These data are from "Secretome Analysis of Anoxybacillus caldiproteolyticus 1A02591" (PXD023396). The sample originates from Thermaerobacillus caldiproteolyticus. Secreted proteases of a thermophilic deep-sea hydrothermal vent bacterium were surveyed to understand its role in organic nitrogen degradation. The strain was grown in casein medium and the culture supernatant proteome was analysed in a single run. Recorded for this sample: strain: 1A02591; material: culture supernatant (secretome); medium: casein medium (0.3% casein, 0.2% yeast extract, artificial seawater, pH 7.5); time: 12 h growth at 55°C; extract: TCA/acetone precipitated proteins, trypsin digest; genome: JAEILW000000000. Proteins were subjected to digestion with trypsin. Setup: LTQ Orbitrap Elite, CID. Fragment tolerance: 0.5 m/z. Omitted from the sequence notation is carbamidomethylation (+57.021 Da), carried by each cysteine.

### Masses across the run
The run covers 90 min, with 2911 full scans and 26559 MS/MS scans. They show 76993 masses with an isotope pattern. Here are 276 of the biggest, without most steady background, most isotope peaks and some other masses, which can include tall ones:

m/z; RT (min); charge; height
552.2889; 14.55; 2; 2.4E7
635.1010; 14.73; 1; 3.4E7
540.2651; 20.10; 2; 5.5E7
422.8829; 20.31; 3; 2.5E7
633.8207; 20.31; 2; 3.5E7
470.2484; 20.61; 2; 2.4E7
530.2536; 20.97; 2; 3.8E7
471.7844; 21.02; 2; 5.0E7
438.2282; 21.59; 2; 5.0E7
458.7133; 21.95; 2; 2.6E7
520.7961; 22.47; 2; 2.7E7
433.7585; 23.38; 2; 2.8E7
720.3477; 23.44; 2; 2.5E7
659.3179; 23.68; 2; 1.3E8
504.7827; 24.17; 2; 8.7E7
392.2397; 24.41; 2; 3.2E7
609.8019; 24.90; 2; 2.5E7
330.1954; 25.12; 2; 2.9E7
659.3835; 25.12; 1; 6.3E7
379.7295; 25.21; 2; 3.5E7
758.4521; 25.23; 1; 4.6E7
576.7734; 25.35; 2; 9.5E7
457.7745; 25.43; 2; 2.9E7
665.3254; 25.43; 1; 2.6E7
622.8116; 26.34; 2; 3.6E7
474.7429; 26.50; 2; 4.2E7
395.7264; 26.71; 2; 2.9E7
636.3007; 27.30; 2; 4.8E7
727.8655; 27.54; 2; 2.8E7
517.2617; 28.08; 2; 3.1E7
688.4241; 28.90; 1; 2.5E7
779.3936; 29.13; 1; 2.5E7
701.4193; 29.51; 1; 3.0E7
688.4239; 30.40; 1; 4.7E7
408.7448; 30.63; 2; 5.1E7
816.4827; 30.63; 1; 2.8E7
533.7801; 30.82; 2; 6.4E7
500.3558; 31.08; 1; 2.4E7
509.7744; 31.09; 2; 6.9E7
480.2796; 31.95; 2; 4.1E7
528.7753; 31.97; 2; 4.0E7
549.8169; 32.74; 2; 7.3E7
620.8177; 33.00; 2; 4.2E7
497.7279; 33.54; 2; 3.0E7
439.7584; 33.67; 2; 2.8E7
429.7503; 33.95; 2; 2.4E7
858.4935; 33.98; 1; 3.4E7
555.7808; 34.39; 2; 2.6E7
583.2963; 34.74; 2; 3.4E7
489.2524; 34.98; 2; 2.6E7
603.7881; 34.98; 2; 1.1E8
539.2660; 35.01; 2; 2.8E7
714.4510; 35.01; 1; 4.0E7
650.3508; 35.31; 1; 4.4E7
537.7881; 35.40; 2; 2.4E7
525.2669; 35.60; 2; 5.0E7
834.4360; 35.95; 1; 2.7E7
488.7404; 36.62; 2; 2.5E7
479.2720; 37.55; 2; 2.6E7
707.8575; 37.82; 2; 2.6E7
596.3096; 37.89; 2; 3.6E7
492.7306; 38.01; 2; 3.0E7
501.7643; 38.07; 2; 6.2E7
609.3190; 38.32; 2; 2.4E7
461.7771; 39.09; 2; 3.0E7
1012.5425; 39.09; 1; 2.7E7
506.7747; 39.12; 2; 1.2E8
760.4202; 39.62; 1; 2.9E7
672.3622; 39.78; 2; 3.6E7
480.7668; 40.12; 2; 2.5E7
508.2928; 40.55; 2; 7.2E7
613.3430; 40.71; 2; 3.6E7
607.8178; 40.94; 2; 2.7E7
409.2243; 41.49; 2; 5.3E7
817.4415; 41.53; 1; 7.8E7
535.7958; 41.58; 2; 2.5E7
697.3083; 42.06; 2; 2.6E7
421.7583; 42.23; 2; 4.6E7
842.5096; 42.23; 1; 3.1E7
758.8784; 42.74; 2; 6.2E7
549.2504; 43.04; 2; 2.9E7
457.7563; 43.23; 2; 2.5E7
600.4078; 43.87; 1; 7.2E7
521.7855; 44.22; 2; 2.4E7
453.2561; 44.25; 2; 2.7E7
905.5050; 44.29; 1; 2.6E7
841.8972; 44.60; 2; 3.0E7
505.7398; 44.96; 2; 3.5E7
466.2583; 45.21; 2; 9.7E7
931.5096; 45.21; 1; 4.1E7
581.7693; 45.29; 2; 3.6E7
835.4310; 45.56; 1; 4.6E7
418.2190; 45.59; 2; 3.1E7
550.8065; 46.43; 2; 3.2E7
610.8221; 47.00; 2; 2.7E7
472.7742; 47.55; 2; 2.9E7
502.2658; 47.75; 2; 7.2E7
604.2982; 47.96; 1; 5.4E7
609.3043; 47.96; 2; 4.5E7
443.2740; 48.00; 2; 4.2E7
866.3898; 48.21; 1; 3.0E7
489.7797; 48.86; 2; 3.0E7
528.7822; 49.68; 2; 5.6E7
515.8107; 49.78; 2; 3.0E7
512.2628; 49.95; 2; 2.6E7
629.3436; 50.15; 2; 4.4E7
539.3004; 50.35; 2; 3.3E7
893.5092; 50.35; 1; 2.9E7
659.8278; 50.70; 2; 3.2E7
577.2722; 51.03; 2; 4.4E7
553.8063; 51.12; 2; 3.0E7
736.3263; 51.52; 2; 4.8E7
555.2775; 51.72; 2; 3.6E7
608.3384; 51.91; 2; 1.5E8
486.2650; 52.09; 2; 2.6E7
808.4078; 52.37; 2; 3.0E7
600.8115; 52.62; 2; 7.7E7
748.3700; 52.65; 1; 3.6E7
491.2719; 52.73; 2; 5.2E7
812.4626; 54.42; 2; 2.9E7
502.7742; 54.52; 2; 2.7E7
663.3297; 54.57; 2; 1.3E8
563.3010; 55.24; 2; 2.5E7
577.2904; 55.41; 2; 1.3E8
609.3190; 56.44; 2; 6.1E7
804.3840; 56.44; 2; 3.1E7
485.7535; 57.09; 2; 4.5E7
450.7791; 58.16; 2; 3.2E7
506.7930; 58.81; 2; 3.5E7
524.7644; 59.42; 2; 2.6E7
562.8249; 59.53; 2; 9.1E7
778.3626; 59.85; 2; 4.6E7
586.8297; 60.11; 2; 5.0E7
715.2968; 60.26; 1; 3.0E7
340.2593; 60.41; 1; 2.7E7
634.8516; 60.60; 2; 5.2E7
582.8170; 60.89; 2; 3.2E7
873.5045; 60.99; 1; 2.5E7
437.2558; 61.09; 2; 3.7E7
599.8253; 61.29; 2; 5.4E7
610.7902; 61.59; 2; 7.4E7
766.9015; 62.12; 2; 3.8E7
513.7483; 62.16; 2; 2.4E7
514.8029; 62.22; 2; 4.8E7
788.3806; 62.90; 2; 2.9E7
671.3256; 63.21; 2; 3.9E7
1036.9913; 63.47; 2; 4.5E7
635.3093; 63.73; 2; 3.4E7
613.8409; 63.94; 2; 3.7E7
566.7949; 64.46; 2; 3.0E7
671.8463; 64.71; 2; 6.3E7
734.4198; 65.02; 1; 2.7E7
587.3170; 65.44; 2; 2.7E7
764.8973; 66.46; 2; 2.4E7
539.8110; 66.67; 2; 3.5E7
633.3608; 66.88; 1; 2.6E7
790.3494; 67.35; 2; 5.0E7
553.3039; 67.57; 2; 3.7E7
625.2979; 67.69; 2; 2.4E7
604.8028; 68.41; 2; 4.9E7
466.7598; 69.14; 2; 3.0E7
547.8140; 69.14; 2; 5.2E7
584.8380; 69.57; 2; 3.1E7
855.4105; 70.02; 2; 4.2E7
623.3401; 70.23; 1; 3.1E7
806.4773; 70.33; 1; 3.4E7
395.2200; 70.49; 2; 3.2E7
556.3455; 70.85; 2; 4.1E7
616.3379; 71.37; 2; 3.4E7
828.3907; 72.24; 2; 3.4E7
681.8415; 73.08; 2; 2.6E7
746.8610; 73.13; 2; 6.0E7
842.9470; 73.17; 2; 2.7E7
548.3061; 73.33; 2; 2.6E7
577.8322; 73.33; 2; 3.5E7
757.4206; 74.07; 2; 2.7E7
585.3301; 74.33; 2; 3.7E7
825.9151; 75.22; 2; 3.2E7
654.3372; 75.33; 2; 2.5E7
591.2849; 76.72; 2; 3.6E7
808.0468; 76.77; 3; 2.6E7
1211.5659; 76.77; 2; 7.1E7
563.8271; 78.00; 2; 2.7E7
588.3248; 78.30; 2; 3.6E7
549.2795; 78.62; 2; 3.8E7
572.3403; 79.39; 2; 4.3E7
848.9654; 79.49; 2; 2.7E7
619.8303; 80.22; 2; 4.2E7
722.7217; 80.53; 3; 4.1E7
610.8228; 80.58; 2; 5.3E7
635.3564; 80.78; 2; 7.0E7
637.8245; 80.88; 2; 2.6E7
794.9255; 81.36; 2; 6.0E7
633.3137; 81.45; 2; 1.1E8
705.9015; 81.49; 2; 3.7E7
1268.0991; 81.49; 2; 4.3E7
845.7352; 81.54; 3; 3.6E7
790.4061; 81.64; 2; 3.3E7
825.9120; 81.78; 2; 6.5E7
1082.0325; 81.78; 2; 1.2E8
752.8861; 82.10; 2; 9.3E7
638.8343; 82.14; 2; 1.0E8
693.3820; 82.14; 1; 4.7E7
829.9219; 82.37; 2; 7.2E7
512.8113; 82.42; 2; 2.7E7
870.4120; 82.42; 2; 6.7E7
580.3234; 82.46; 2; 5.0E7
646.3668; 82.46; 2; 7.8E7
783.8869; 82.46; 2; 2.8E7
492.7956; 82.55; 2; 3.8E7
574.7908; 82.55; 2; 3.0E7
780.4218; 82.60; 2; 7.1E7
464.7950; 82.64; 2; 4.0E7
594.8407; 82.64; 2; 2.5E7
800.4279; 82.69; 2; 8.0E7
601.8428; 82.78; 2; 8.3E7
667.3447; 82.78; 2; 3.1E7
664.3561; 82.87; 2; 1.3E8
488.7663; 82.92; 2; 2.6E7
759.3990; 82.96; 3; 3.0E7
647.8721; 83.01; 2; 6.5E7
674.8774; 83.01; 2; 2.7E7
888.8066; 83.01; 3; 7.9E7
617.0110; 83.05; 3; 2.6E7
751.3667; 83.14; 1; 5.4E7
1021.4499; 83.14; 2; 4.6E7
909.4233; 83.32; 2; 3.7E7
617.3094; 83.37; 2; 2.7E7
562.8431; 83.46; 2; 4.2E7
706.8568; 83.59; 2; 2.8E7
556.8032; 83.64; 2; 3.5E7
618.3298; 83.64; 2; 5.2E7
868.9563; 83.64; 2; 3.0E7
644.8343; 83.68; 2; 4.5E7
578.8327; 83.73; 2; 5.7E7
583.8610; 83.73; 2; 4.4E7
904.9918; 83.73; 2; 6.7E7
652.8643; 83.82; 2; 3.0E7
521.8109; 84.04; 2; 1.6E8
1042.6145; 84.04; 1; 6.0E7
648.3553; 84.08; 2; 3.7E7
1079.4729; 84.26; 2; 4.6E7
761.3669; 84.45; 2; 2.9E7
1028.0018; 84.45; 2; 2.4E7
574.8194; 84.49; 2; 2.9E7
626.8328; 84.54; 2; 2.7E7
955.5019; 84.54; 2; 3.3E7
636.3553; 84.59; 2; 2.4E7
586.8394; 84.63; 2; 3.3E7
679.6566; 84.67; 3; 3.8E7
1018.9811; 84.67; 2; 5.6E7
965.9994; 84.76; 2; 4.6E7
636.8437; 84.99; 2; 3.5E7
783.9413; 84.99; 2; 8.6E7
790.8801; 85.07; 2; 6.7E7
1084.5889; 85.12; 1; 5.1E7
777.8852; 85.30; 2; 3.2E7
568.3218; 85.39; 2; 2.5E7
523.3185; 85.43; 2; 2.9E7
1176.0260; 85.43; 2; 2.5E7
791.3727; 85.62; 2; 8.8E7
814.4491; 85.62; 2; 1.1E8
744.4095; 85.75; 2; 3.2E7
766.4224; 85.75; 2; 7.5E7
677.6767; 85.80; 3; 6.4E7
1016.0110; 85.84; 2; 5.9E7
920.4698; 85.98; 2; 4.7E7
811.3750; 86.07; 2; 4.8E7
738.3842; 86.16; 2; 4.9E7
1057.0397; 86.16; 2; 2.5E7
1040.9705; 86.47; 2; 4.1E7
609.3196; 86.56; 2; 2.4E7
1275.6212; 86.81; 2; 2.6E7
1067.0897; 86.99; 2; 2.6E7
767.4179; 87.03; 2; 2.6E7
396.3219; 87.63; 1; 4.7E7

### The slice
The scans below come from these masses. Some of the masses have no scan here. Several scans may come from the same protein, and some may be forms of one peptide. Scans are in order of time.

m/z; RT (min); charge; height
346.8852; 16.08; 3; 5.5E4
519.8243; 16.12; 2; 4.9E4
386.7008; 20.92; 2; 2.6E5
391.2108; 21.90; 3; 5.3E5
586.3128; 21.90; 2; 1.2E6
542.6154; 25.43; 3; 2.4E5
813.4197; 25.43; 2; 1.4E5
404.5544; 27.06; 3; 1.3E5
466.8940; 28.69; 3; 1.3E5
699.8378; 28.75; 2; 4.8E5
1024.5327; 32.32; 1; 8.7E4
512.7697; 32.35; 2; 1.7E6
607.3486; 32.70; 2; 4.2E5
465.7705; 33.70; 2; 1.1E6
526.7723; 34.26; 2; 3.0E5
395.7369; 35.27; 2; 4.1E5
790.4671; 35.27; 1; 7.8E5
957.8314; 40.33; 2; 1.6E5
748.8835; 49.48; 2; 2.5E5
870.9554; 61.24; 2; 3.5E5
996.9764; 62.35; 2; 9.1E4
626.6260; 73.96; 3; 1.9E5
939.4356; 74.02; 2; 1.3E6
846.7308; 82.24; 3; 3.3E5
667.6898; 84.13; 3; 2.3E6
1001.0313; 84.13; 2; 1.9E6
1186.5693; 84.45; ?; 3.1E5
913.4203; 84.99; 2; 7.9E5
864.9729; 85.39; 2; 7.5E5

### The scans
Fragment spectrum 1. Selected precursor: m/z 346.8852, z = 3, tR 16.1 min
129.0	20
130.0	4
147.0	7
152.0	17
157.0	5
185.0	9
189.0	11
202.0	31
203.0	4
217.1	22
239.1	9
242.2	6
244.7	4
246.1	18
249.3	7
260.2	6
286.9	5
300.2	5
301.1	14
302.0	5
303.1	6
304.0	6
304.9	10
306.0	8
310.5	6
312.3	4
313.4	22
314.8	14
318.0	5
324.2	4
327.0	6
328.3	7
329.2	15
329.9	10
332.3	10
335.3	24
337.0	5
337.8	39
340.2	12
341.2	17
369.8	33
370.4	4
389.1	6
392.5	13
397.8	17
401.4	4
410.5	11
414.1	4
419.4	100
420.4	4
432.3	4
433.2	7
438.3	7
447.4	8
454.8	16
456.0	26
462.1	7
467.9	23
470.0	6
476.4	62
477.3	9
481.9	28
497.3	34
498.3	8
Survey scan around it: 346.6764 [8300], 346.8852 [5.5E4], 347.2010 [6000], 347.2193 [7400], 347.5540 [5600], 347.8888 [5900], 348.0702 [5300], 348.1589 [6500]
Peak assignments: 147.0 = y1, 185.0 = b2-NH3, 202.0 = b2, 301.1 = b3, 313.4 = y5(2+), 341.2 = parent-H2O(3+), 369.8 = y6(2+), 414.1 = b4, 419.4 = y7(2+), 476.4 = y8(2+), 497.3 = y4, 498.3 = y4 isotope
Candidate: SNVIKPRPK
Reliability: fairly high
Source protein: Glyoxylase-like metal-dependent hydrolase (Beta-lactamase superfamily II) (HNR31_002769, A0A7V9Z8G2, Thermaerobacillus caldiproteolyticus)

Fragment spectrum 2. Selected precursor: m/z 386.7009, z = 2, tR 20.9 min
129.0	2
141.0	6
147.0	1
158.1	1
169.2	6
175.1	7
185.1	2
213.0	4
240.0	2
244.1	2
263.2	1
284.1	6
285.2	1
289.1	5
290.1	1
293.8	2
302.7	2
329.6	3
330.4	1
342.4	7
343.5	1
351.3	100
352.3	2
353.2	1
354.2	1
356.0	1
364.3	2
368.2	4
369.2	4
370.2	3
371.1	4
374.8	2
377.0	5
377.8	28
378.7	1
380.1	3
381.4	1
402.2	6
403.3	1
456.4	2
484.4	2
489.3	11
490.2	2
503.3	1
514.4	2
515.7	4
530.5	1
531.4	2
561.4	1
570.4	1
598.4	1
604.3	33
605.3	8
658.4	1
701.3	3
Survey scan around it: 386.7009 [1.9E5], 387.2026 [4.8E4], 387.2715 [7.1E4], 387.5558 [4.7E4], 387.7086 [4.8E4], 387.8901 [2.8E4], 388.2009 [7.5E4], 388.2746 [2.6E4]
Peak assignments: 141.0 = a2, 169.2 = b2, 175.1 = y1, 284.1 = b3, 289.1 = y2, 351.3 = y6(2+), 371.1 = b4, 377.8 = parent-H2O(2+), 402.2 = y3, 403.3 = y3 isotope, 489.3 = y4, 490.2 = y4 isotope, 604.3 = y5, 605.3 = y5 isotope, 701.3 = y6
Candidate: APDSLNR
Reliability: high
Source protein: Molybdate transport system substrate-binding protein (HNR31_002392, A0A7V9Z7Q8, Thermaerobacillus caldiproteolyticus)

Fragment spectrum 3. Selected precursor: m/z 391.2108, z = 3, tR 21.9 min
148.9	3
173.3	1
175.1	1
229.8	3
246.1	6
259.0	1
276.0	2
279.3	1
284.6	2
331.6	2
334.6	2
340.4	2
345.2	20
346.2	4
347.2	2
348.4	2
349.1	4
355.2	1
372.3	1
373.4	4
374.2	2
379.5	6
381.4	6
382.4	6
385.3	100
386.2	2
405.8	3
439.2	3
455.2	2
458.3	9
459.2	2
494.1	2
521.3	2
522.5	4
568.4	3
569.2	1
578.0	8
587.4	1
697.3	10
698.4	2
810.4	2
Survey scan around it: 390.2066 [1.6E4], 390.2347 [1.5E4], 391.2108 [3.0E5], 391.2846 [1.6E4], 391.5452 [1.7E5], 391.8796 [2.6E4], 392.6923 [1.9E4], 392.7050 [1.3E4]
Peak assignments: 229.8 = y4(2+), 246.1 = y2, 345.2 = y3, 385.3 = parent-H2O(3+), 439.2 = b4-NH3, 458.3 = y4, 459.2 = y4 isotope, 522.5 = y9(2+), 587.4 = y5, 697.3 = b6-NH3, 810.4 = b7-NH3
Candidate: QGNREEIVAR
Reliability: high
Source protein: UDP-N-acetylenolpyruvoylglucosamine reductase (murB, A0A7V9Z4T2, Thermaerobacillus caldiproteolyticus)

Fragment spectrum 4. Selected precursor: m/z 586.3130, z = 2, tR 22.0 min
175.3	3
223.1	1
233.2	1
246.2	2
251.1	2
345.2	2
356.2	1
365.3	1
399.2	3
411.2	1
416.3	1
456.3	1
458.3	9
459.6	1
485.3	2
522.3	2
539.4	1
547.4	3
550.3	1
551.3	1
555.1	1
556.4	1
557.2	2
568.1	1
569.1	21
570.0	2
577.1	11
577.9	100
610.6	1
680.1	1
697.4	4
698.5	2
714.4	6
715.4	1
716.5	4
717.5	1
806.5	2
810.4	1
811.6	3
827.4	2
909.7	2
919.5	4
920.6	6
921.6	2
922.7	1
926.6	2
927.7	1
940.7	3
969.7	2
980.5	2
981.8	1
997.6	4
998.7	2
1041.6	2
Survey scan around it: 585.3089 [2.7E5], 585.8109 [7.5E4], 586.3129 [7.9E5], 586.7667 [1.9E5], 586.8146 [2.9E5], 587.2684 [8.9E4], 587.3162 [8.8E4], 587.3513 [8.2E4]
Peak assignments: 175.3 = y1, 458.3 = y4, 577.1 = parent-H2O(2+), 697.4 = b6-NH3, 714.4 = b6, 715.4 = b6 isotope, 716.5 = y6, 717.5 = y6 isotope, 926.6 = b8, 927.7 = b8 isotope, 997.6 = b9, 998.7 = b9 isotope
Candidate: QGNREEIVAR
Reliability: high
Source protein: UDP-N-acetylenolpyruvoylglucosamine reductase (murB, A0A7V9Z4T2, Thermaerobacillus caldiproteolyticus)

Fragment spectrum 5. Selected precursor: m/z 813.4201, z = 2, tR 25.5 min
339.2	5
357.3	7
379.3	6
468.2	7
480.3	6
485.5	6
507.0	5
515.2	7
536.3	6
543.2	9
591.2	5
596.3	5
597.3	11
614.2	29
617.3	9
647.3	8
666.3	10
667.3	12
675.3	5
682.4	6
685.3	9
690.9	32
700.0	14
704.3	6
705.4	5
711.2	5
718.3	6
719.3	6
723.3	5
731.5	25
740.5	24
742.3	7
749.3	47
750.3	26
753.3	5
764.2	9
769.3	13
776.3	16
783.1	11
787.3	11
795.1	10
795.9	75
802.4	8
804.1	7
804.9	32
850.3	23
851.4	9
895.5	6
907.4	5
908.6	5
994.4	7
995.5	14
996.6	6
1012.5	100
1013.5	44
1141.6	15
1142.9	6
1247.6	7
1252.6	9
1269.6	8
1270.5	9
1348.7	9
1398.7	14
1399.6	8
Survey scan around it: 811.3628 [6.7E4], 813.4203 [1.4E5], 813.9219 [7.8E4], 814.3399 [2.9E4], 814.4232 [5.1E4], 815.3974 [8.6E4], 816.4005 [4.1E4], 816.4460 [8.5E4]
Peak assignments: 339.2 = b3-H2O, 357.3 = b3, 379.3 = y3, 468.2 = b4-NH3, 480.3 = y4, 507.0 = y9(2+), 596.3 = b5-H2O, 597.3 = b5-NH3, 614.2 = b5, 617.3 = y5, 690.9 = y12-H2O(2+), 700.0 = y12(2+), 711.2 = b6, 731.5 = y6 or b13-H2O(2+), 740.5 = b13(2+), 764.2 = y13(2+), 802.4 = y7, 895.5 = b8, 994.4 = y9-H2O, 995.5 = y9-NH3, 996.6 = y9-NH3 isotope, 1012.5 = y9, 1013.5 = y9 isotope, 1141.6 = y10, 1247.6 = b11, 1252.6 = y11-NH3, 1269.6 = y11, 1348.7 = b12, 1398.7 = y12, 1399.6 = y12 isotope
Candidate: VKEQEPLANHTTMK
Reliability: high
Source protein: UDP-N-acetylenolpyruvoylglucosamine reductase (murB, A0A7V9Z4T2, Thermaerobacillus caldiproteolyticus)

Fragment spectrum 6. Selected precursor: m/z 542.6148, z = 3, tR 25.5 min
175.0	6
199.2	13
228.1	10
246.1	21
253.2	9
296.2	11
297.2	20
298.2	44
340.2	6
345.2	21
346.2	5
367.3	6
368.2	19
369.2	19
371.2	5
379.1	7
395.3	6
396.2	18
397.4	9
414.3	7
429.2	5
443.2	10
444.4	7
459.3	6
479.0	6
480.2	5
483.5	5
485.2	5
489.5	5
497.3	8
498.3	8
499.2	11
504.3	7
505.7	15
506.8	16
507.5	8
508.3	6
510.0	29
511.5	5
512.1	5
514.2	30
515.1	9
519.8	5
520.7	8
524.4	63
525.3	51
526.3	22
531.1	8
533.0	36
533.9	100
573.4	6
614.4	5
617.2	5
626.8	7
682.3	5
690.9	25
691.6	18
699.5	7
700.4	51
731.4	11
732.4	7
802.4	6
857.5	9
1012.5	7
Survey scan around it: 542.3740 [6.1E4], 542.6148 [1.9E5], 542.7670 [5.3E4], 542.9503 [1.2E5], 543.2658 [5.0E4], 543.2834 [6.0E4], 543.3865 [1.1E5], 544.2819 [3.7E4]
Same neutral mass as scan 5, in a different charge state and at about the same time. Recurring here: scan 5's b5, y3, y5, y7, y9 and y9(2+).
Peak assignments: 228.1 = b2, 340.2 = b3-NH3, 379.1 = y3, 485.2 = b4, 505.7 = b9(2+), 506.8 = y9(2+), 614.4 = b5, 617.2 = y5, 690.9 = y12-H2O(2+), 731.4 = y6, 732.4 = y6 isotope, 802.4 = y7, 1012.5 = y9
Candidate: VKEQEPLANHTTMK
Reliability: high
Source protein: UDP-N-acetylenolpyruvoylglucosamine reductase (murB, A0A7V9Z4T2, Thermaerobacillus caldiproteolyticus)

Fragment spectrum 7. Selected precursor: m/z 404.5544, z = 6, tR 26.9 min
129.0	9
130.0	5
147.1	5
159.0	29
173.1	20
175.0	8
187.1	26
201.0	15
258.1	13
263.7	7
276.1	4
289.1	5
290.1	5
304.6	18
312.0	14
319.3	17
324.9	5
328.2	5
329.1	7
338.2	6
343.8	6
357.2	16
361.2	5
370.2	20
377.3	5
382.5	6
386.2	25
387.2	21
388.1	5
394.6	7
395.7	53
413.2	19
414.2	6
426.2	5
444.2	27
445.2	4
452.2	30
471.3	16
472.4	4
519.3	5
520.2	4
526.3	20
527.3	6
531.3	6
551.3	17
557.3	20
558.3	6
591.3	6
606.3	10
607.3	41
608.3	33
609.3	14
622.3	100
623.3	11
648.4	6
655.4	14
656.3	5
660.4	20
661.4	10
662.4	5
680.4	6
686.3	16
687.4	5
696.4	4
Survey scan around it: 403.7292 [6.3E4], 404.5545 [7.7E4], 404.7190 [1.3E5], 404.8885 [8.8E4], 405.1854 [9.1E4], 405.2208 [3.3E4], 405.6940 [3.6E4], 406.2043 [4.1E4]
Peak assignments: nothing assigned
Candidate: no peptide assigned

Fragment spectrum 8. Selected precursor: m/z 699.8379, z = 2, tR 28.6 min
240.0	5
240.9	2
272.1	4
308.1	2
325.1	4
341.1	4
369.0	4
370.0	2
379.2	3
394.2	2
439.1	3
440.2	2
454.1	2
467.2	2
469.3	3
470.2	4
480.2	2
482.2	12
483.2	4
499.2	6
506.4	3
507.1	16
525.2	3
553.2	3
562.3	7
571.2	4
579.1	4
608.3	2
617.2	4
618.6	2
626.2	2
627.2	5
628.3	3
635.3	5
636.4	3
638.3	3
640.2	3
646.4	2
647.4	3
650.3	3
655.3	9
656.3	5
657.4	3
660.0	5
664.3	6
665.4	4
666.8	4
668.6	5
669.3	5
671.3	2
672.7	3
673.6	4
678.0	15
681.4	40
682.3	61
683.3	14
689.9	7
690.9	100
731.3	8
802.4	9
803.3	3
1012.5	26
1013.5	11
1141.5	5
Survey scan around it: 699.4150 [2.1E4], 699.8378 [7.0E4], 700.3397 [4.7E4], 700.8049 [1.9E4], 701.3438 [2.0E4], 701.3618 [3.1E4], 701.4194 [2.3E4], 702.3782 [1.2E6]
Compared with scan 6, the neutral mass is about 227.16 Da lighter. Shared peaks include that scan's y3, y5, y6, y7, y9 and y9(2+).
Peak assignments: 379.2 = y3, 467.2 = b4-NH3, 480.2 = y4, 507.1 = y9(2+), 571.2 = y10(2+), 617.2 = y5, 650.3 = b6-H2O, 690.9 = parent-H2O(2+), 731.3 = y6, 802.4 = y7, 803.3 = y7 isotope, 1012.5 = y9, 1013.5 = y9 isotope, 1141.5 = y10
Candidate: EQEPLANHTTMK
Reliability: high
Source protein: UDP-N-acetylenolpyruvoylglucosamine reductase (murB, A0A7V9Z4T2, Thermaerobacillus caldiproteolyticus)

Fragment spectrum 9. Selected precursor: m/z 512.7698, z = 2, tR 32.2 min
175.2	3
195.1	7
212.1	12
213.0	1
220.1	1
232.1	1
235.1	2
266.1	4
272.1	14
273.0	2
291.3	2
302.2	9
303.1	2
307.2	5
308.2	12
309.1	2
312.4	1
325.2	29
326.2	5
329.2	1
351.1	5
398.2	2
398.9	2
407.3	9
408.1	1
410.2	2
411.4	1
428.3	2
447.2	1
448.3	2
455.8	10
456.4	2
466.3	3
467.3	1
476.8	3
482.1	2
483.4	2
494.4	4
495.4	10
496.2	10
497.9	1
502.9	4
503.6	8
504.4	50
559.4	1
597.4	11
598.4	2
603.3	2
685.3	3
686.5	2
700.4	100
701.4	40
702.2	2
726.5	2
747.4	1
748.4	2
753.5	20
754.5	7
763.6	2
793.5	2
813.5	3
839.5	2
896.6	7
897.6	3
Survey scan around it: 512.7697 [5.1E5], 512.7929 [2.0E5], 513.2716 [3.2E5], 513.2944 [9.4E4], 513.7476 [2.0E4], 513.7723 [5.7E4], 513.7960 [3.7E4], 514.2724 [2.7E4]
Peak assignments: 175.2 = y1, 195.1 = b2-NH3, 212.1 = b2, 302.2 = y5(2+), 307.2 = b3-H2O, 308.2 = b3-NH3, 325.2 = b3, 407.3 = y7(2+), 448.3 = y4-H2O, 455.8 = y8(2+), 466.3 = y4, 603.3 = y5, 700.4 = y6, 701.4 = y6 isotope, 793.5 = b7, 813.5 = y7
Candidate: NPLPHYAGR
Reliability: high
Source protein: UDP-N-acetylenolpyruvoylglucosamine reductase (murB, A0A7V9Z4T2, Thermaerobacillus caldiproteolyticus)

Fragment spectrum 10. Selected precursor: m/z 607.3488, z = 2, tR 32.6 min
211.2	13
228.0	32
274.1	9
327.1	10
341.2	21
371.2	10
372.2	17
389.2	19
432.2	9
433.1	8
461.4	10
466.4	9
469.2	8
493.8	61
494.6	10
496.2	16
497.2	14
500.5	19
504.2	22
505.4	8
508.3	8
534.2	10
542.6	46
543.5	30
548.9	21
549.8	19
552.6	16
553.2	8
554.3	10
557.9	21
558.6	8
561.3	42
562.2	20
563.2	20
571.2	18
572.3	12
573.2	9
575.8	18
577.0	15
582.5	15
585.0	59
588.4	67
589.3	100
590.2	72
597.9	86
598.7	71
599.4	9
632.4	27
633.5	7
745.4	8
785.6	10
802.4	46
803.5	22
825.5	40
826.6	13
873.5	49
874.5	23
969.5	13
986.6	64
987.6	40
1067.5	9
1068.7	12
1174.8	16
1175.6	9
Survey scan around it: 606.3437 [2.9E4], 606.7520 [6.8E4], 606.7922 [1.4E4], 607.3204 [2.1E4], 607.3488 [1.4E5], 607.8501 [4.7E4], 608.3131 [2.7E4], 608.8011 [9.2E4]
Peak assignments: 211.2 = b2-NH3, 228.0 = b2, 341.2 = b3, 371.2 = y3-H2O, 372.2 = y3-NH3, 389.2 = y3, 469.2 = b5, 493.8 = y9(2+), 504.2 = y4, 505.4 = y4 isotope, 554.3 = a6, 557.9 = y10(2+), 597.9 = parent-H2O(2+), 632.4 = y5, 633.5 = y5 isotope, 745.4 = y6, 802.4 = y7, 803.5 = y7 isotope, 825.5 = b8, 826.6 = b8 isotope, 873.5 = y8, 874.5 = y8 isotope, 969.5 = y9-NH3, 986.6 = y9, 987.6 = y9 isotope, 1067.5 = b10
Candidate: VQLAGIKDQNK
Reliability: high
Source protein: Multifunctional fusion protein (secF, A0A7W0BWM7, Thermaerobacillus caldiproteolyticus)

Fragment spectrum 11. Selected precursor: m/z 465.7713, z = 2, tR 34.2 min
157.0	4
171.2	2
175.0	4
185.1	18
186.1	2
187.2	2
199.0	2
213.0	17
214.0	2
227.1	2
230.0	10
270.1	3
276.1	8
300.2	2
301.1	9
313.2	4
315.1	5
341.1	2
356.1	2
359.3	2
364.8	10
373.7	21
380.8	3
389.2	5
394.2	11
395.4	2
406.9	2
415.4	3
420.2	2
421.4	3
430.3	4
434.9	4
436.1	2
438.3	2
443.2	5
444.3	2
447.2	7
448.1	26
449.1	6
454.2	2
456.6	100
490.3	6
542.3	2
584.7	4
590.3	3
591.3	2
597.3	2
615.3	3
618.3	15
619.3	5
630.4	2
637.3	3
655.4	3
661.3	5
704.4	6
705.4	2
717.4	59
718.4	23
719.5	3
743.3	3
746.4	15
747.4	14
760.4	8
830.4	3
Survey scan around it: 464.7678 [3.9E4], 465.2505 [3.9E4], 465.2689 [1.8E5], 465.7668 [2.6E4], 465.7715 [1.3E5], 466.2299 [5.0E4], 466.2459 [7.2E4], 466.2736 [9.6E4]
Peak assignments: 175.0 = y1, 185.1 = b2, 276.1 = y2, 313.2 = b3, 364.8 = y6-H2O(2+), 373.7 = y6(2+), 389.2 = y3, 456.6 = parent-H2O(2+), 490.3 = y4, 542.3 = b5, 618.3 = y5, 619.3 = y5 isotope, 637.3 = b6-H2O, 655.4 = b6, 746.4 = y6
Candidate: ALQQTLTR
Reliability: high
Source protein: Multifunctional fusion protein (secF, A0A7W0BWM7, Thermaerobacillus caldiproteolyticus)

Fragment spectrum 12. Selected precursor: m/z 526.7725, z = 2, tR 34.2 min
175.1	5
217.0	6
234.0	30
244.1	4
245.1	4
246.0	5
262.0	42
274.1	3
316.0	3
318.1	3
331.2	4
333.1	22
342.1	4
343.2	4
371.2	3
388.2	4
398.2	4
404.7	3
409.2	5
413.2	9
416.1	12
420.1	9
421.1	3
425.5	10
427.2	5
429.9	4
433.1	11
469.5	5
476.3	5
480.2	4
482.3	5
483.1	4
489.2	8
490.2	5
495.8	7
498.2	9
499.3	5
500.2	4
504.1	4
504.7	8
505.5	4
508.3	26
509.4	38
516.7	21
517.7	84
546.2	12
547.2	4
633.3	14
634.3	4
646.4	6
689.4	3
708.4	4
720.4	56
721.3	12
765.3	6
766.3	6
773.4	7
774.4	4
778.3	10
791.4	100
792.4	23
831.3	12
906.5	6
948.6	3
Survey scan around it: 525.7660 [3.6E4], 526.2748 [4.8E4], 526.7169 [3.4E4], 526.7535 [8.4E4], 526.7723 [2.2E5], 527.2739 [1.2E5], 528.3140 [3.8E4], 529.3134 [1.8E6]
Peak assignments: 234.0 = a2, 244.1 = b2-H2O, 245.1 = b2-NH3, 262.0 = b2, 316.0 = b3-NH3, 333.1 = b3, 371.2 = y3-NH3, 388.2 = y3, 420.1 = b4, 421.1 = b4 isotope, 489.2 = y4, 517.7 = parent-H2O(2+), 546.2 = y5, 633.3 = y6, 634.3 = y6 isotope, 720.4 = y7, 721.3 = y7 isotope, 773.4 = y8-H2O, 778.3 = b8, 791.4 = y8, 792.4 = y8 isotope, 906.5 = b9
Candidate: NFASSGTLQK
Reliability: high
Source protein: Molybdate transport system substrate-binding protein (HNR31_002392, A0A7V9Z7Q8, Thermaerobacillus caldiproteolyticus)

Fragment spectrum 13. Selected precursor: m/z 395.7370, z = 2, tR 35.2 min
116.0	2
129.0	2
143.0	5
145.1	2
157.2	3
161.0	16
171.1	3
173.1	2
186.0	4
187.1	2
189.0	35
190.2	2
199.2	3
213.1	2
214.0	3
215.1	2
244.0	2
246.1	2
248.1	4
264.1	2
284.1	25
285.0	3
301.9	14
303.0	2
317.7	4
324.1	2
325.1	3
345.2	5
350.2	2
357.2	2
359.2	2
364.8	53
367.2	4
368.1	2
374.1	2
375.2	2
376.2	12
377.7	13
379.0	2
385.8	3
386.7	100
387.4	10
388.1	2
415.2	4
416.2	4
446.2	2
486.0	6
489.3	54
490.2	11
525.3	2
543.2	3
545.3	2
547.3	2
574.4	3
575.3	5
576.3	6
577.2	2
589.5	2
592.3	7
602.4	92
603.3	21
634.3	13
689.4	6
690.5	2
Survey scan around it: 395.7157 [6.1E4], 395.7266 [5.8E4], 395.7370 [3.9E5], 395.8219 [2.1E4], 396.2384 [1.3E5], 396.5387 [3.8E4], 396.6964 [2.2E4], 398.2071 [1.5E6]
Peak assignments: 161.0 = a2, 171.1 = b2-H2O, 189.0 = b2, 248.1 = y2, 284.1 = b3-H2O, 301.9 = y5(2+), 345.2 = y6(2+), 376.2 = y3, 386.7 = parent-H2O(2+), 415.2 = b4, 489.3 = y4, 490.2 = y4 isotope, 602.4 = y5, 603.3 = y5 isotope, 689.4 = y6, 690.5 = y6 isotope
Candidate: TSILQTK
Reliability: high
Source protein: UDP-N-acetylenolpyruvoylglucosamine reductase (murB, A0A7V9Z4T2, Thermaerobacillus caldiproteolyticus)

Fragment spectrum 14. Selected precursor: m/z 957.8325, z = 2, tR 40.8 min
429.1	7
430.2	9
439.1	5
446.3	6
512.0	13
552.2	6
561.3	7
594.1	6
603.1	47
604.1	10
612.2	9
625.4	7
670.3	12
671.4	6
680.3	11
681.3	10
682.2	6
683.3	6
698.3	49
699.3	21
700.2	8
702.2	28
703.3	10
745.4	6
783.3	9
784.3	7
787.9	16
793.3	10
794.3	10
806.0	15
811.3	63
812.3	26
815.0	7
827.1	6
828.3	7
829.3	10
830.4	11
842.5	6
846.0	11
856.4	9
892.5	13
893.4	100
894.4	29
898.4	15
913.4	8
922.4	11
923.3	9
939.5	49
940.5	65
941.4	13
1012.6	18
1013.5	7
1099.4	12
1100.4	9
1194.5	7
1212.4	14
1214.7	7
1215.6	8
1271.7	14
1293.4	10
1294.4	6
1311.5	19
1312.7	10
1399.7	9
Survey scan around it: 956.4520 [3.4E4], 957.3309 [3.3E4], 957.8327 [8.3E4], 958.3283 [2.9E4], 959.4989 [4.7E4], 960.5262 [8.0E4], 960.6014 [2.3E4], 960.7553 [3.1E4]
Peak assignments: nothing assigned
Candidate: not identified

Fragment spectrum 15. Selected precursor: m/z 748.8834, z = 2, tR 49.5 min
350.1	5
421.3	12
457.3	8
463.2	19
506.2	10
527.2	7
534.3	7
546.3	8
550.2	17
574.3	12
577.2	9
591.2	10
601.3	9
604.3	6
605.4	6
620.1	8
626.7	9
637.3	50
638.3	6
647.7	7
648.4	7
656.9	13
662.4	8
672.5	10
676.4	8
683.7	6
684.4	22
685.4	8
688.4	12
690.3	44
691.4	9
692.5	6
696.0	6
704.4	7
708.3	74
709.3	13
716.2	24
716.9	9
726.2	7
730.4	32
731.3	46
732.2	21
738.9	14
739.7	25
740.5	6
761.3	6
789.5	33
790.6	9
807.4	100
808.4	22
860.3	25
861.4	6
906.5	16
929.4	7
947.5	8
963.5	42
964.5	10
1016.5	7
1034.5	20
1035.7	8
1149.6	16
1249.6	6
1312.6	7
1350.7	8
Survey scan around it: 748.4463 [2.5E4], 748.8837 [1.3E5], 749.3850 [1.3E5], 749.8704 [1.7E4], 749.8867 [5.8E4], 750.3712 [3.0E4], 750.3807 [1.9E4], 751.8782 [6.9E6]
Peak assignments: 463.2 = y4 or b4, 506.2 = a5, 534.3 = b5, 550.2 = y5, 591.2 = b6, 637.3 = y6, 638.3 = y6 isotope, 656.9 = y13(2+), 690.3 = b7, 691.4 = b7 isotope, 708.3 = y7, 709.3 = y7 isotope, 739.7 = parent-H2O(2+), 761.3 = a8, 789.5 = b8, 790.6 = b8 isotope, 807.4 = y8, 808.4 = y8 isotope, 860.3 = b9, 861.4 = b9 isotope, 906.5 = y9, 929.4 = b10-H2O, 947.5 = b10, 963.5 = y10, 964.5 = y10 isotope, 1034.5 = y11, 1035.7 = y11 isotope, 1149.6 = y12, 1249.6 = b13, 1312.6 = y13, 1350.7 = b14
Candidate: IAYDAGVVASSSQTK
Reliability: high
Source protein: Molybdate transport system substrate-binding protein (HNR31_002392, A0A7V9Z7Q8, Thermaerobacillus caldiproteolyticus)

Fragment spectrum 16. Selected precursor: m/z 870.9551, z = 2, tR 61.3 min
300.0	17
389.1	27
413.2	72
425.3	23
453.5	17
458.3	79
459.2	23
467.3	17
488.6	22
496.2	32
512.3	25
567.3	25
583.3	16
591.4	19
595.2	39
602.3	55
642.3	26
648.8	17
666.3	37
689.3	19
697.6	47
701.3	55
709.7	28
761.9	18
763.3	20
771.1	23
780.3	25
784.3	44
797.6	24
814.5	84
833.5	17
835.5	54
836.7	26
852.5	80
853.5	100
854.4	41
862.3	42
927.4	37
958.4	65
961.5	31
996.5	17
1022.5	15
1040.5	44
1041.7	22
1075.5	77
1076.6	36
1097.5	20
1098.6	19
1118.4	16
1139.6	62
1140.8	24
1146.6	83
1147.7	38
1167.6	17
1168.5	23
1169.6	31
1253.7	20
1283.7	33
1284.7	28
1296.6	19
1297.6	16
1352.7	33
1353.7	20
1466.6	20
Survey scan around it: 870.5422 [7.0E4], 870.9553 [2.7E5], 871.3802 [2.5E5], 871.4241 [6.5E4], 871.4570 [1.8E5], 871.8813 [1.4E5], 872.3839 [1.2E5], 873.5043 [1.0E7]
Peak assignments: 389.1 = y4, 458.3 = b4, 459.2 = b4 isotope, 567.3 = a5, 595.2 = b5, 602.3 = y6, 642.3 = y12(2+), 666.3 = b6, 701.3 = y7, 763.3 = b7-NH3, 771.1 = y14(2+), 780.3 = b7, 814.5 = y8, 862.3 = parent-H2O(2+), 927.4 = b8, 961.5 = y9, 1022.5 = b9-H2O, 1040.5 = b9, 1041.7 = b9 isotope, 1075.5 = y10, 1076.6 = y10 isotope, 1139.6 = b10, 1140.8 = b10 isotope, 1146.6 = y11, 1147.7 = y11 isotope, 1253.7 = b11, 1283.7 = y12, 1284.7 = y12 isotope, 1352.7 = b12, 1353.7 = b12 isotope
Candidate: ISEQHANFIVNVGNAK
Reliability: high
Source protein: UDP-N-acetylenolpyruvoylglucosamine reductase (murB, A0A7V9Z4T2, Thermaerobacillus caldiproteolyticus)

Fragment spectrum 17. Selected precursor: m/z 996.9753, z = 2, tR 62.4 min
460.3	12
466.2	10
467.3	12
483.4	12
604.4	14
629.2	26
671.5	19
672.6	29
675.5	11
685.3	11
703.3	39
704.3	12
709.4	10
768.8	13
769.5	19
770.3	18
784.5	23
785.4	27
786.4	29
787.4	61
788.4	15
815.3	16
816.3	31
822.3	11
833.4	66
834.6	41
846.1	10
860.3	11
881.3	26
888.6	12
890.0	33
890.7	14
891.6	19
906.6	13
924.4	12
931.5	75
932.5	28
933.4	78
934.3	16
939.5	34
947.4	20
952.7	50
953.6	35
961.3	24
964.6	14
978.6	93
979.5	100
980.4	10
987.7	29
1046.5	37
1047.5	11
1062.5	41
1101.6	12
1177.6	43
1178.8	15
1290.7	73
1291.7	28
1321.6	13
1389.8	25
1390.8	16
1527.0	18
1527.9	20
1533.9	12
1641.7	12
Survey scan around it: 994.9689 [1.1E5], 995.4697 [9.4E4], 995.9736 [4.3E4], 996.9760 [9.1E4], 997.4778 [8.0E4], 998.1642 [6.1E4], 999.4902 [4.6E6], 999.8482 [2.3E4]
Peak assignments: 460.3 = y5, 466.2 = y10(2+), 467.3 = b4, 604.4 = b5, 685.3 = b6-H2O, 703.3 = b6, 704.3 = b6 isotope, 769.5 = y8-H2O, 787.4 = y8, 816.3 = b7, 888.6 = b17(2+), 890.0 = y17(2+), 931.5 = y10, 932.5 = y10 isotope, 939.5 = y18(2+), 947.4 = b8, 1046.5 = y11, 1047.5 = y11 isotope, 1062.5 = b9, 1177.6 = y12, 1290.7 = y13, 1291.7 = y13 isotope, 1321.6 = b12, 1389.8 = y14, 1390.8 = y14 isotope, 1641.7 = y16
Candidate: DVHDHVLMDGSDLVQGGAK
Reliability: high
Source protein: Multifunctional fusion protein (secF, A0A7W0BWM7, Thermaerobacillus caldiproteolyticus)

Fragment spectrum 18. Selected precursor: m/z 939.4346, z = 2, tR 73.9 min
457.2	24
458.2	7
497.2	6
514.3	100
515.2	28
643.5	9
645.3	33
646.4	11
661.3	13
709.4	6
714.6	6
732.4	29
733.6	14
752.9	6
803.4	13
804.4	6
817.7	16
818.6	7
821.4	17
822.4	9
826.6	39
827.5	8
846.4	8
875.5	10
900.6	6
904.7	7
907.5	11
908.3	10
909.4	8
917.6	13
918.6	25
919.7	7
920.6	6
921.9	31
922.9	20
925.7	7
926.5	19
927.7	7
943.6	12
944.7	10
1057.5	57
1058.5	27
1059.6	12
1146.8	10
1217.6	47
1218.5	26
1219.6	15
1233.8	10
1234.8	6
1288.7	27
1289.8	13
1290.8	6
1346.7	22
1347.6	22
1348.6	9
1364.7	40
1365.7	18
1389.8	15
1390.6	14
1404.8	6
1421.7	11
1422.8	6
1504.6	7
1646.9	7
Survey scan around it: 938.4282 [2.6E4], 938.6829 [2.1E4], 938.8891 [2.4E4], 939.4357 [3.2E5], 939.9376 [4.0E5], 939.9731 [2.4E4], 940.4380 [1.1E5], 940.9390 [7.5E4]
Peak assignments: 457.2 = y4, 458.2 = y4 isotope, 497.2 = y5-NH3, 514.3 = y5, 515.2 = y5 isotope, 643.5 = b6-H2O, 645.3 = y6, 646.4 = y6 isotope, 661.3 = b6, 732.4 = y7, 733.6 = y7 isotope, 752.9 = y14(2+), 803.4 = b7-H2O, 821.4 = b7, 822.4 = b7 isotope, 826.6 = y15(2+), 846.4 = y8, 907.5 = a8, 917.6 = b8-H2O, 926.5 = y9-NH3, 927.7 = y9-NH3 isotope, 943.6 = y9, 1057.5 = y10, 1058.5 = y10 isotope, 1217.6 = y11, 1218.5 = y11 isotope, 1288.7 = y12, 1289.8 = y12 isotope, 1346.7 = b12-H2O, 1364.7 = b12, 1365.7 = b12 isotope, 1389.8 = y13, 1390.6 = y13 isotope, 1421.7 = b13, 1422.8 = b13 isotope, 1504.6 = y14, 1646.9 = b15
Candidate: ILFDTACNPNSMGPQGR
Reliability: high
Source protein: Glyoxylase-like metal-dependent hydrolase (Beta-lactamase superfamily II) (HNR31_002769, A0A7V9Z8G2, Thermaerobacillus caldiproteolyticus)

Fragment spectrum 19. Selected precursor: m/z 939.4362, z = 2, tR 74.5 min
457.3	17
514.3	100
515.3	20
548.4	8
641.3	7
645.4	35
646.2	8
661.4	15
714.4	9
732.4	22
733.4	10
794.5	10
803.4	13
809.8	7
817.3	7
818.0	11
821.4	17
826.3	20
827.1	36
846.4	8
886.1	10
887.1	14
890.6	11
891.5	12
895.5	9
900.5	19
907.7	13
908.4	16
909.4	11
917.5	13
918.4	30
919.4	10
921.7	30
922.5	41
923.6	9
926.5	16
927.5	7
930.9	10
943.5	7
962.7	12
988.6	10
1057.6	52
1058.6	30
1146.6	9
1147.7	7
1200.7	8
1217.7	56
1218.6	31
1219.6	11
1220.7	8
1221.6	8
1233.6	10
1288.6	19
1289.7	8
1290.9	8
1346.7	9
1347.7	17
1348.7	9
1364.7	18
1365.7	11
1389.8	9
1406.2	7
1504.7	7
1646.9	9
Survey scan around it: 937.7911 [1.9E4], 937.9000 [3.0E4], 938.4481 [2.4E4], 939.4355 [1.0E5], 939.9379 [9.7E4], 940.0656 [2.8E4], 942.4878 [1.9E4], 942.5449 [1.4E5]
The same precursor as scan 18. The peaks in common include scan 18's y7, y8, y9, y10, y11, y12, y13 and y14.
Peak assignments: 457.3 = y4, 514.3 = y5, 515.3 = y5 isotope, 645.4 = y6, 646.2 = y6 isotope, 661.4 = b6, 714.4 = y7-H2O, 732.4 = y7, 733.4 = y7 isotope, 803.4 = b7-H2O, 817.3 = y15-H2O(2+), 821.4 = b7, 846.4 = y8, 917.5 = b8-H2O, 918.4 = b8-NH3, 919.4 = b8-NH3 isotope, 926.5 = y9-NH3, 927.5 = y9-NH3 isotope, 943.5 = y9, 1057.6 = y10, 1058.6 = y10 isotope, 1146.6 = b10, 1147.7 = b10 isotope, 1217.7 = y11, 1218.6 = y11 isotope, 1233.6 = b11, 1288.6 = y12, 1289.7 = y12 isotope, 1346.7 = b12-H2O, 1347.7 = b12-NH3, 1348.7 = b12-NH3 isotope, 1364.7 = b12, 1365.7 = b12 isotope, 1389.8 = y13, 1504.7 = y14, 1646.9 = b15
Candidate: ILFDTACNPNSMGPQGR
Reliability: high
Source protein: Glyoxylase-like metal-dependent hydrolase (Beta-lactamase superfamily II) (HNR31_002769, A0A7V9Z8G2, Thermaerobacillus caldiproteolyticus)

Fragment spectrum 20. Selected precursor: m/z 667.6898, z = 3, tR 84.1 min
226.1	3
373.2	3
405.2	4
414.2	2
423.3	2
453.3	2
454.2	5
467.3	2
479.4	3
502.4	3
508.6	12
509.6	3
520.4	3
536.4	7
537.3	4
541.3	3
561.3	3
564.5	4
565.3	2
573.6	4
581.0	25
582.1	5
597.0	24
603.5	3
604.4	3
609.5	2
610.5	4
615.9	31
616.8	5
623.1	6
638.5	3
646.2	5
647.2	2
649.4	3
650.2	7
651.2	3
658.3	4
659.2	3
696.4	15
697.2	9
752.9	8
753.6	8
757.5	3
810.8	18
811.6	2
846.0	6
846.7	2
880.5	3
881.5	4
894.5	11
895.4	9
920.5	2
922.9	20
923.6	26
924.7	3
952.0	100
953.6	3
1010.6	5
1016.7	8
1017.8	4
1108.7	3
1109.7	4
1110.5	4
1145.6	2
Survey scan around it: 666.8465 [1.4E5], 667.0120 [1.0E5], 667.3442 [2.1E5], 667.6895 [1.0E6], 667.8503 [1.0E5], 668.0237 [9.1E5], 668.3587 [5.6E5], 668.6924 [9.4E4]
Peak assignments: 508.6 = y9(2+), 597.0 = y16(3+), 604.4 = y5, 615.9 = y17(3+), 623.1 = y11(2+), 696.4 = y12(2+), 752.9 = y13(2+), 757.5 = b8, 810.8 = y14(2+), 846.0 = y15(2+), 894.5 = y16(2+), 922.9 = y17(2+), 952.0 = y18(2+), 1016.7 = y9, 1017.8 = y9 isotope, 1145.6 = y10
Candidate: VGGPADIFVEPDSIESLKK
Reliability: high
Source protein: UDP-N-acetylenolpyruvoylglucosamine reductase (murB, A0A7V9Z4T2, Thermaerobacillus caldiproteolyticus)

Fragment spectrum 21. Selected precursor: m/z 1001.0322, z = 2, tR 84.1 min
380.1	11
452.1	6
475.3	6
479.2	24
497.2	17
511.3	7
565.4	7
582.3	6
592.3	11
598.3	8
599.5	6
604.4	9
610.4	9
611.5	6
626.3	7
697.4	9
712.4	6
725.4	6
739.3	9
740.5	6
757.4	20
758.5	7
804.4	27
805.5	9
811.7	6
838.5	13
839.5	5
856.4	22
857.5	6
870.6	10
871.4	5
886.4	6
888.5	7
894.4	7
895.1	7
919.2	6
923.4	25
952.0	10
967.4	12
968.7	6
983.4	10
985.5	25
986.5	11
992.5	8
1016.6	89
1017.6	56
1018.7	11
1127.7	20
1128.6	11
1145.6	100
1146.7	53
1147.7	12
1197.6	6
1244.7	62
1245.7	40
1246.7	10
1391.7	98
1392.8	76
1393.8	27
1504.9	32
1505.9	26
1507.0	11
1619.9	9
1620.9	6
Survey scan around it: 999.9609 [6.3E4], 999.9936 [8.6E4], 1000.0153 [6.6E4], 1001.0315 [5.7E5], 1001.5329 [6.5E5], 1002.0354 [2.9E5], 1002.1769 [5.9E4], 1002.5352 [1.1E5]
Same neutral mass as scan 20, in a different charge state and at about the same time. Recurring here: scan 20's b8, y5, y9, y10 and y16(2+).
Peak assignments: 475.3 = y4, 479.2 = b6-H2O, 497.2 = b6, 582.3 = a7, 592.3 = b7-H2O, 604.4 = y5, 610.4 = b7, 739.3 = b8-H2O, 757.4 = b8, 758.5 = b8 isotope, 804.4 = y7, 805.5 = y7 isotope, 838.5 = b9-H2O, 839.5 = b9-H2O isotope, 856.4 = b9, 857.5 = b9 isotope, 894.4 = y16(2+), 967.4 = b10-H2O, 985.5 = b10, 986.5 = b10 isotope, 1016.6 = y9, 1017.6 = y9 isotope, 1127.7 = y10-H2O, 1128.6 = y10-H2O isotope, 1145.6 = y10, 1146.7 = y10 isotope, 1197.6 = b12, 1244.7 = y11, 1245.7 = y11 isotope, 1391.7 = y12, 1392.8 = y12 isotope, 1504.9 = y13, 1505.9 = y13 isotope, 1619.9 = y14, 1620.9 = y14 isotope
Candidate: VGGPADIFVEPDSIESLKK
Reliability: high
Source protein: UDP-N-acetylenolpyruvoylglucosamine reductase (murB, A0A7V9Z4T2, Thermaerobacillus caldiproteolyticus)

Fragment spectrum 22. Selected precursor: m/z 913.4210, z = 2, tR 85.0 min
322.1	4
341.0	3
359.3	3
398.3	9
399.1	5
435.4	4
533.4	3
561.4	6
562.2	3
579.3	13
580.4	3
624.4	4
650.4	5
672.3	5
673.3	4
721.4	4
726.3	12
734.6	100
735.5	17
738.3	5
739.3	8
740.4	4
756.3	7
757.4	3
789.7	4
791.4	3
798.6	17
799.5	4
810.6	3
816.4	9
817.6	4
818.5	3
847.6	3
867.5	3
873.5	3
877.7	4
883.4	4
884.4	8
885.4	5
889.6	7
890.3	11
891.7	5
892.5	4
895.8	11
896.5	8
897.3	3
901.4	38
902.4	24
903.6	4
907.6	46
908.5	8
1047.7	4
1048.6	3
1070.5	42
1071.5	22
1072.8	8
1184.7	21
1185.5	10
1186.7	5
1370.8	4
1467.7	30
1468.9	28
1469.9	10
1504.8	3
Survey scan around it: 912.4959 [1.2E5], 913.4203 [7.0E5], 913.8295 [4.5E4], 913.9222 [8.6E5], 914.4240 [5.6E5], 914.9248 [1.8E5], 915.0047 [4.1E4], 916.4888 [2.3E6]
Peak assignments: 322.1 = y2, 341.0 = b3-H2O, 359.3 = b3, 435.4 = y3, 561.4 = y5-H2O, 579.3 = y5, 580.4 = y5 isotope, 624.4 = b5-H2O, 650.4 = y6, 734.6 = y12(2+), 738.3 = b6-H2O, 739.3 = b6-NH3, 740.4 = b6-NH3 isotope, 756.3 = b6, 757.4 = b6 isotope, 798.6 = y13(2+), 890.3 = y8-NH3, 901.4 = b7-H2O, 907.6 = y8, 908.5 = y8 isotope, 1070.5 = y9, 1071.5 = y9 isotope, 1184.7 = y10, 1185.5 = y10 isotope, 1370.8 = y11, 1467.7 = y12, 1468.9 = y12 isotope, 1504.8 = b13
Candidate: ETQPWNYPCAGSIFR
Reliability: high
Source protein: UDP-N-acetylenolpyruvoylglucosamine reductase (murB, A0A7V9Z4T2, Thermaerobacillus caldiproteolyticus)

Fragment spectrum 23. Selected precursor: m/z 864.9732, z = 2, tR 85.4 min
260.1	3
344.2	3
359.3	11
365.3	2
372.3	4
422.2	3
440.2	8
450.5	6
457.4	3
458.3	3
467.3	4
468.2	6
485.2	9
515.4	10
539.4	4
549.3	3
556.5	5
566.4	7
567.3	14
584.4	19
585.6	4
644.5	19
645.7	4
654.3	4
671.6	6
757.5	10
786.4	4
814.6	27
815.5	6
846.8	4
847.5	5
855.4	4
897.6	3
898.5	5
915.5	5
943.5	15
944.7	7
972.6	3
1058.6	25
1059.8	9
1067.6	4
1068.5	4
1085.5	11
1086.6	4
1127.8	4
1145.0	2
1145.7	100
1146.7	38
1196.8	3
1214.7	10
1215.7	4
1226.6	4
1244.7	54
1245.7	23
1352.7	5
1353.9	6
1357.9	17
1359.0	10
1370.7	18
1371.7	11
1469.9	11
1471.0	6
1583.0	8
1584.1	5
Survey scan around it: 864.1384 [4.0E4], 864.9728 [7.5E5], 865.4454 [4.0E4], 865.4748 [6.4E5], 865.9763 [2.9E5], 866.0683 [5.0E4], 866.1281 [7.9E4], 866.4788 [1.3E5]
Peak assignments: 260.1 = y2, 344.2 = a4, 359.3 = y3, 372.3 = b4, 457.4 = a5, 458.3 = y4, 467.3 = b5-H2O, 468.2 = b5-NH3, 485.2 = b5, 515.4 = y5, 556.5 = a6, 566.4 = b6-H2O, 567.3 = b6-NH3, 584.4 = b6, 585.6 = b6 isotope, 644.5 = y6, 654.3 = b7-NH3, 757.5 = y7, 786.4 = b8, 814.6 = y8, 815.5 = y8 isotope, 897.6 = b9-H2O, 898.5 = b9-NH3, 915.5 = b9, 943.5 = y9, 944.7 = y9 isotope, 972.6 = b10, 1058.6 = y10, 1059.8 = y10 isotope, 1067.6 = b11-H2O, 1068.5 = b11-NH3, 1085.5 = b11, 1086.6 = b11 isotope, 1145.7 = y11, 1146.7 = y11 isotope, 1214.7 = b12, 1215.7 = b12 isotope, 1226.6 = y12-H2O, 1244.7 = y12, 1245.7 = y12 isotope, 1352.7 = b14-H2O, 1357.9 = y13, 1359.0 = y13 isotope, 1370.7 = b14, 1371.7 = b14 isotope, 1469.9 = b15, 1583.0 = b16, 1584.1 = b16 isotope
Candidate: GSNLLVSDEGIEGVVIK
Reliability: high
Source protein: UDP-N-acetylenolpyruvoylglucosamine reductase (murB, A0A7V9Z4T2, Thermaerobacillus caldiproteolyticus)

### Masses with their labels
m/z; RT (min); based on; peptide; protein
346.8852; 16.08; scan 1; SNVIKPRPK; Glyoxylase-like metal-dependent hydrolase (Beta-lactamase superfamily II) (A0A7V9Z8G2)
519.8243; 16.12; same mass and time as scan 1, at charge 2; SNVIKPRPK; Glyoxylase-like metal-dependent hydrolase (Beta-lactamase superfamily II) (A0A7V9Z8G2)
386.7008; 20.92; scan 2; APDSLNR; Molybdate transport system substrate-binding protein (A0A7V9Z7Q8)
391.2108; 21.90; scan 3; QGNREEIVAR; murB
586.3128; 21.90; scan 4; QGNREEIVAR; murB
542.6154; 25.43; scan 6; VKEQEPLANHTTMK; murB
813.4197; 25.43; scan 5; VKEQEPLANHTTMK; murB
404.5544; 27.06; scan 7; unassigned; -
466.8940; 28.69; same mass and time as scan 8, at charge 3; EQEPLANHTTMK; murB
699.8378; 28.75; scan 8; EQEPLANHTTMK; murB
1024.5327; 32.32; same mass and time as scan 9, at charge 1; NPLPHYAGR; murB
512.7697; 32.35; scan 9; NPLPHYAGR; murB
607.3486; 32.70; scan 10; VQLAGIKDQNK; secF
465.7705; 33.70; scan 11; ALQQTLTR; secF
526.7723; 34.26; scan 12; NFASSGTLQK; Molybdate transport system substrate-binding protein (A0A7V9Z7Q8)
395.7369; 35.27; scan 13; TSILQTK; murB
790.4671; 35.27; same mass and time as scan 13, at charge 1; TSILQTK; murB
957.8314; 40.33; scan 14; unassigned; -
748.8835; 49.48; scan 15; IAYDAGVVASSSQTK; Molybdate transport system substrate-binding protein (A0A7V9Z7Q8)
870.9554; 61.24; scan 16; ISEQHANFIVNVGNAK; murB
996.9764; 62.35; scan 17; DVHDHVLMDGSDLVQGGAK; secF
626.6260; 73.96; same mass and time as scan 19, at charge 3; ILFDTACNPNSMGPQGR; Glyoxylase-like metal-dependent hydrolase (Beta-lactamase superfamily II) (A0A7V9Z8G2)
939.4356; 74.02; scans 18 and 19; ILFDTACNPNSMGPQGR; Glyoxylase-like metal-dependent hydrolase (Beta-lactamase superfamily II) (A0A7V9Z8G2)
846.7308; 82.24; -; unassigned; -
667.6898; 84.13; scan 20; VGGPADIFVEPDSIESLKK; murB
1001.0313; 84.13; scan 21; VGGPADIFVEPDSIESLKK; murB
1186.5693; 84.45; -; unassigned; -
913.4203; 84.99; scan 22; ETQPWNYPCAGSIFR; murB
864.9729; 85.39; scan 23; GSNLLVSDEGIEGVVIK; murB

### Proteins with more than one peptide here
- Scans 1, 18 and 19: 2 peptides of Glyoxylase-like metal-dependent hydrolase (Beta-lactamase superfamily II) (HNR31_002769, A0A7V9Z8G2, Thermaerobacillus caldiproteolyticus). These scans cover residues 2-10 and 61-77 of its 282 residues.
- Scans 2, 12 and 15: 3 peptides of Molybdate transport system substrate-binding protein (HNR31_002392, A0A7V9Z7Q8, Thermaerobacillus caldiproteolyticus). These scans cover residues 59-68, 206-212 and 214-228 of its 256 residues.
- Scans 3, 4, 5, 6, 8, 9, 13, 16, 20, 21, 22 and 23: 9 peptides of UDP-N-acetylenolpyruvoylglucosamine reductase (murB, A0A7V9Z4T2, Thermaerobacillus caldiproteolyticus). These scans cover residues 16-48, 66-82, 175-181, 195-204, 214-237 and 254-269 of its 303 residues.
- Scans 10, 11 and 17: 3 peptides of Multifunctional fusion protein (secF, A0A7W0BWM7, Thermaerobacillus caldiproteolyticus). These scans cover residues 93-103, 118-136 and 669-676 of its 750 residues.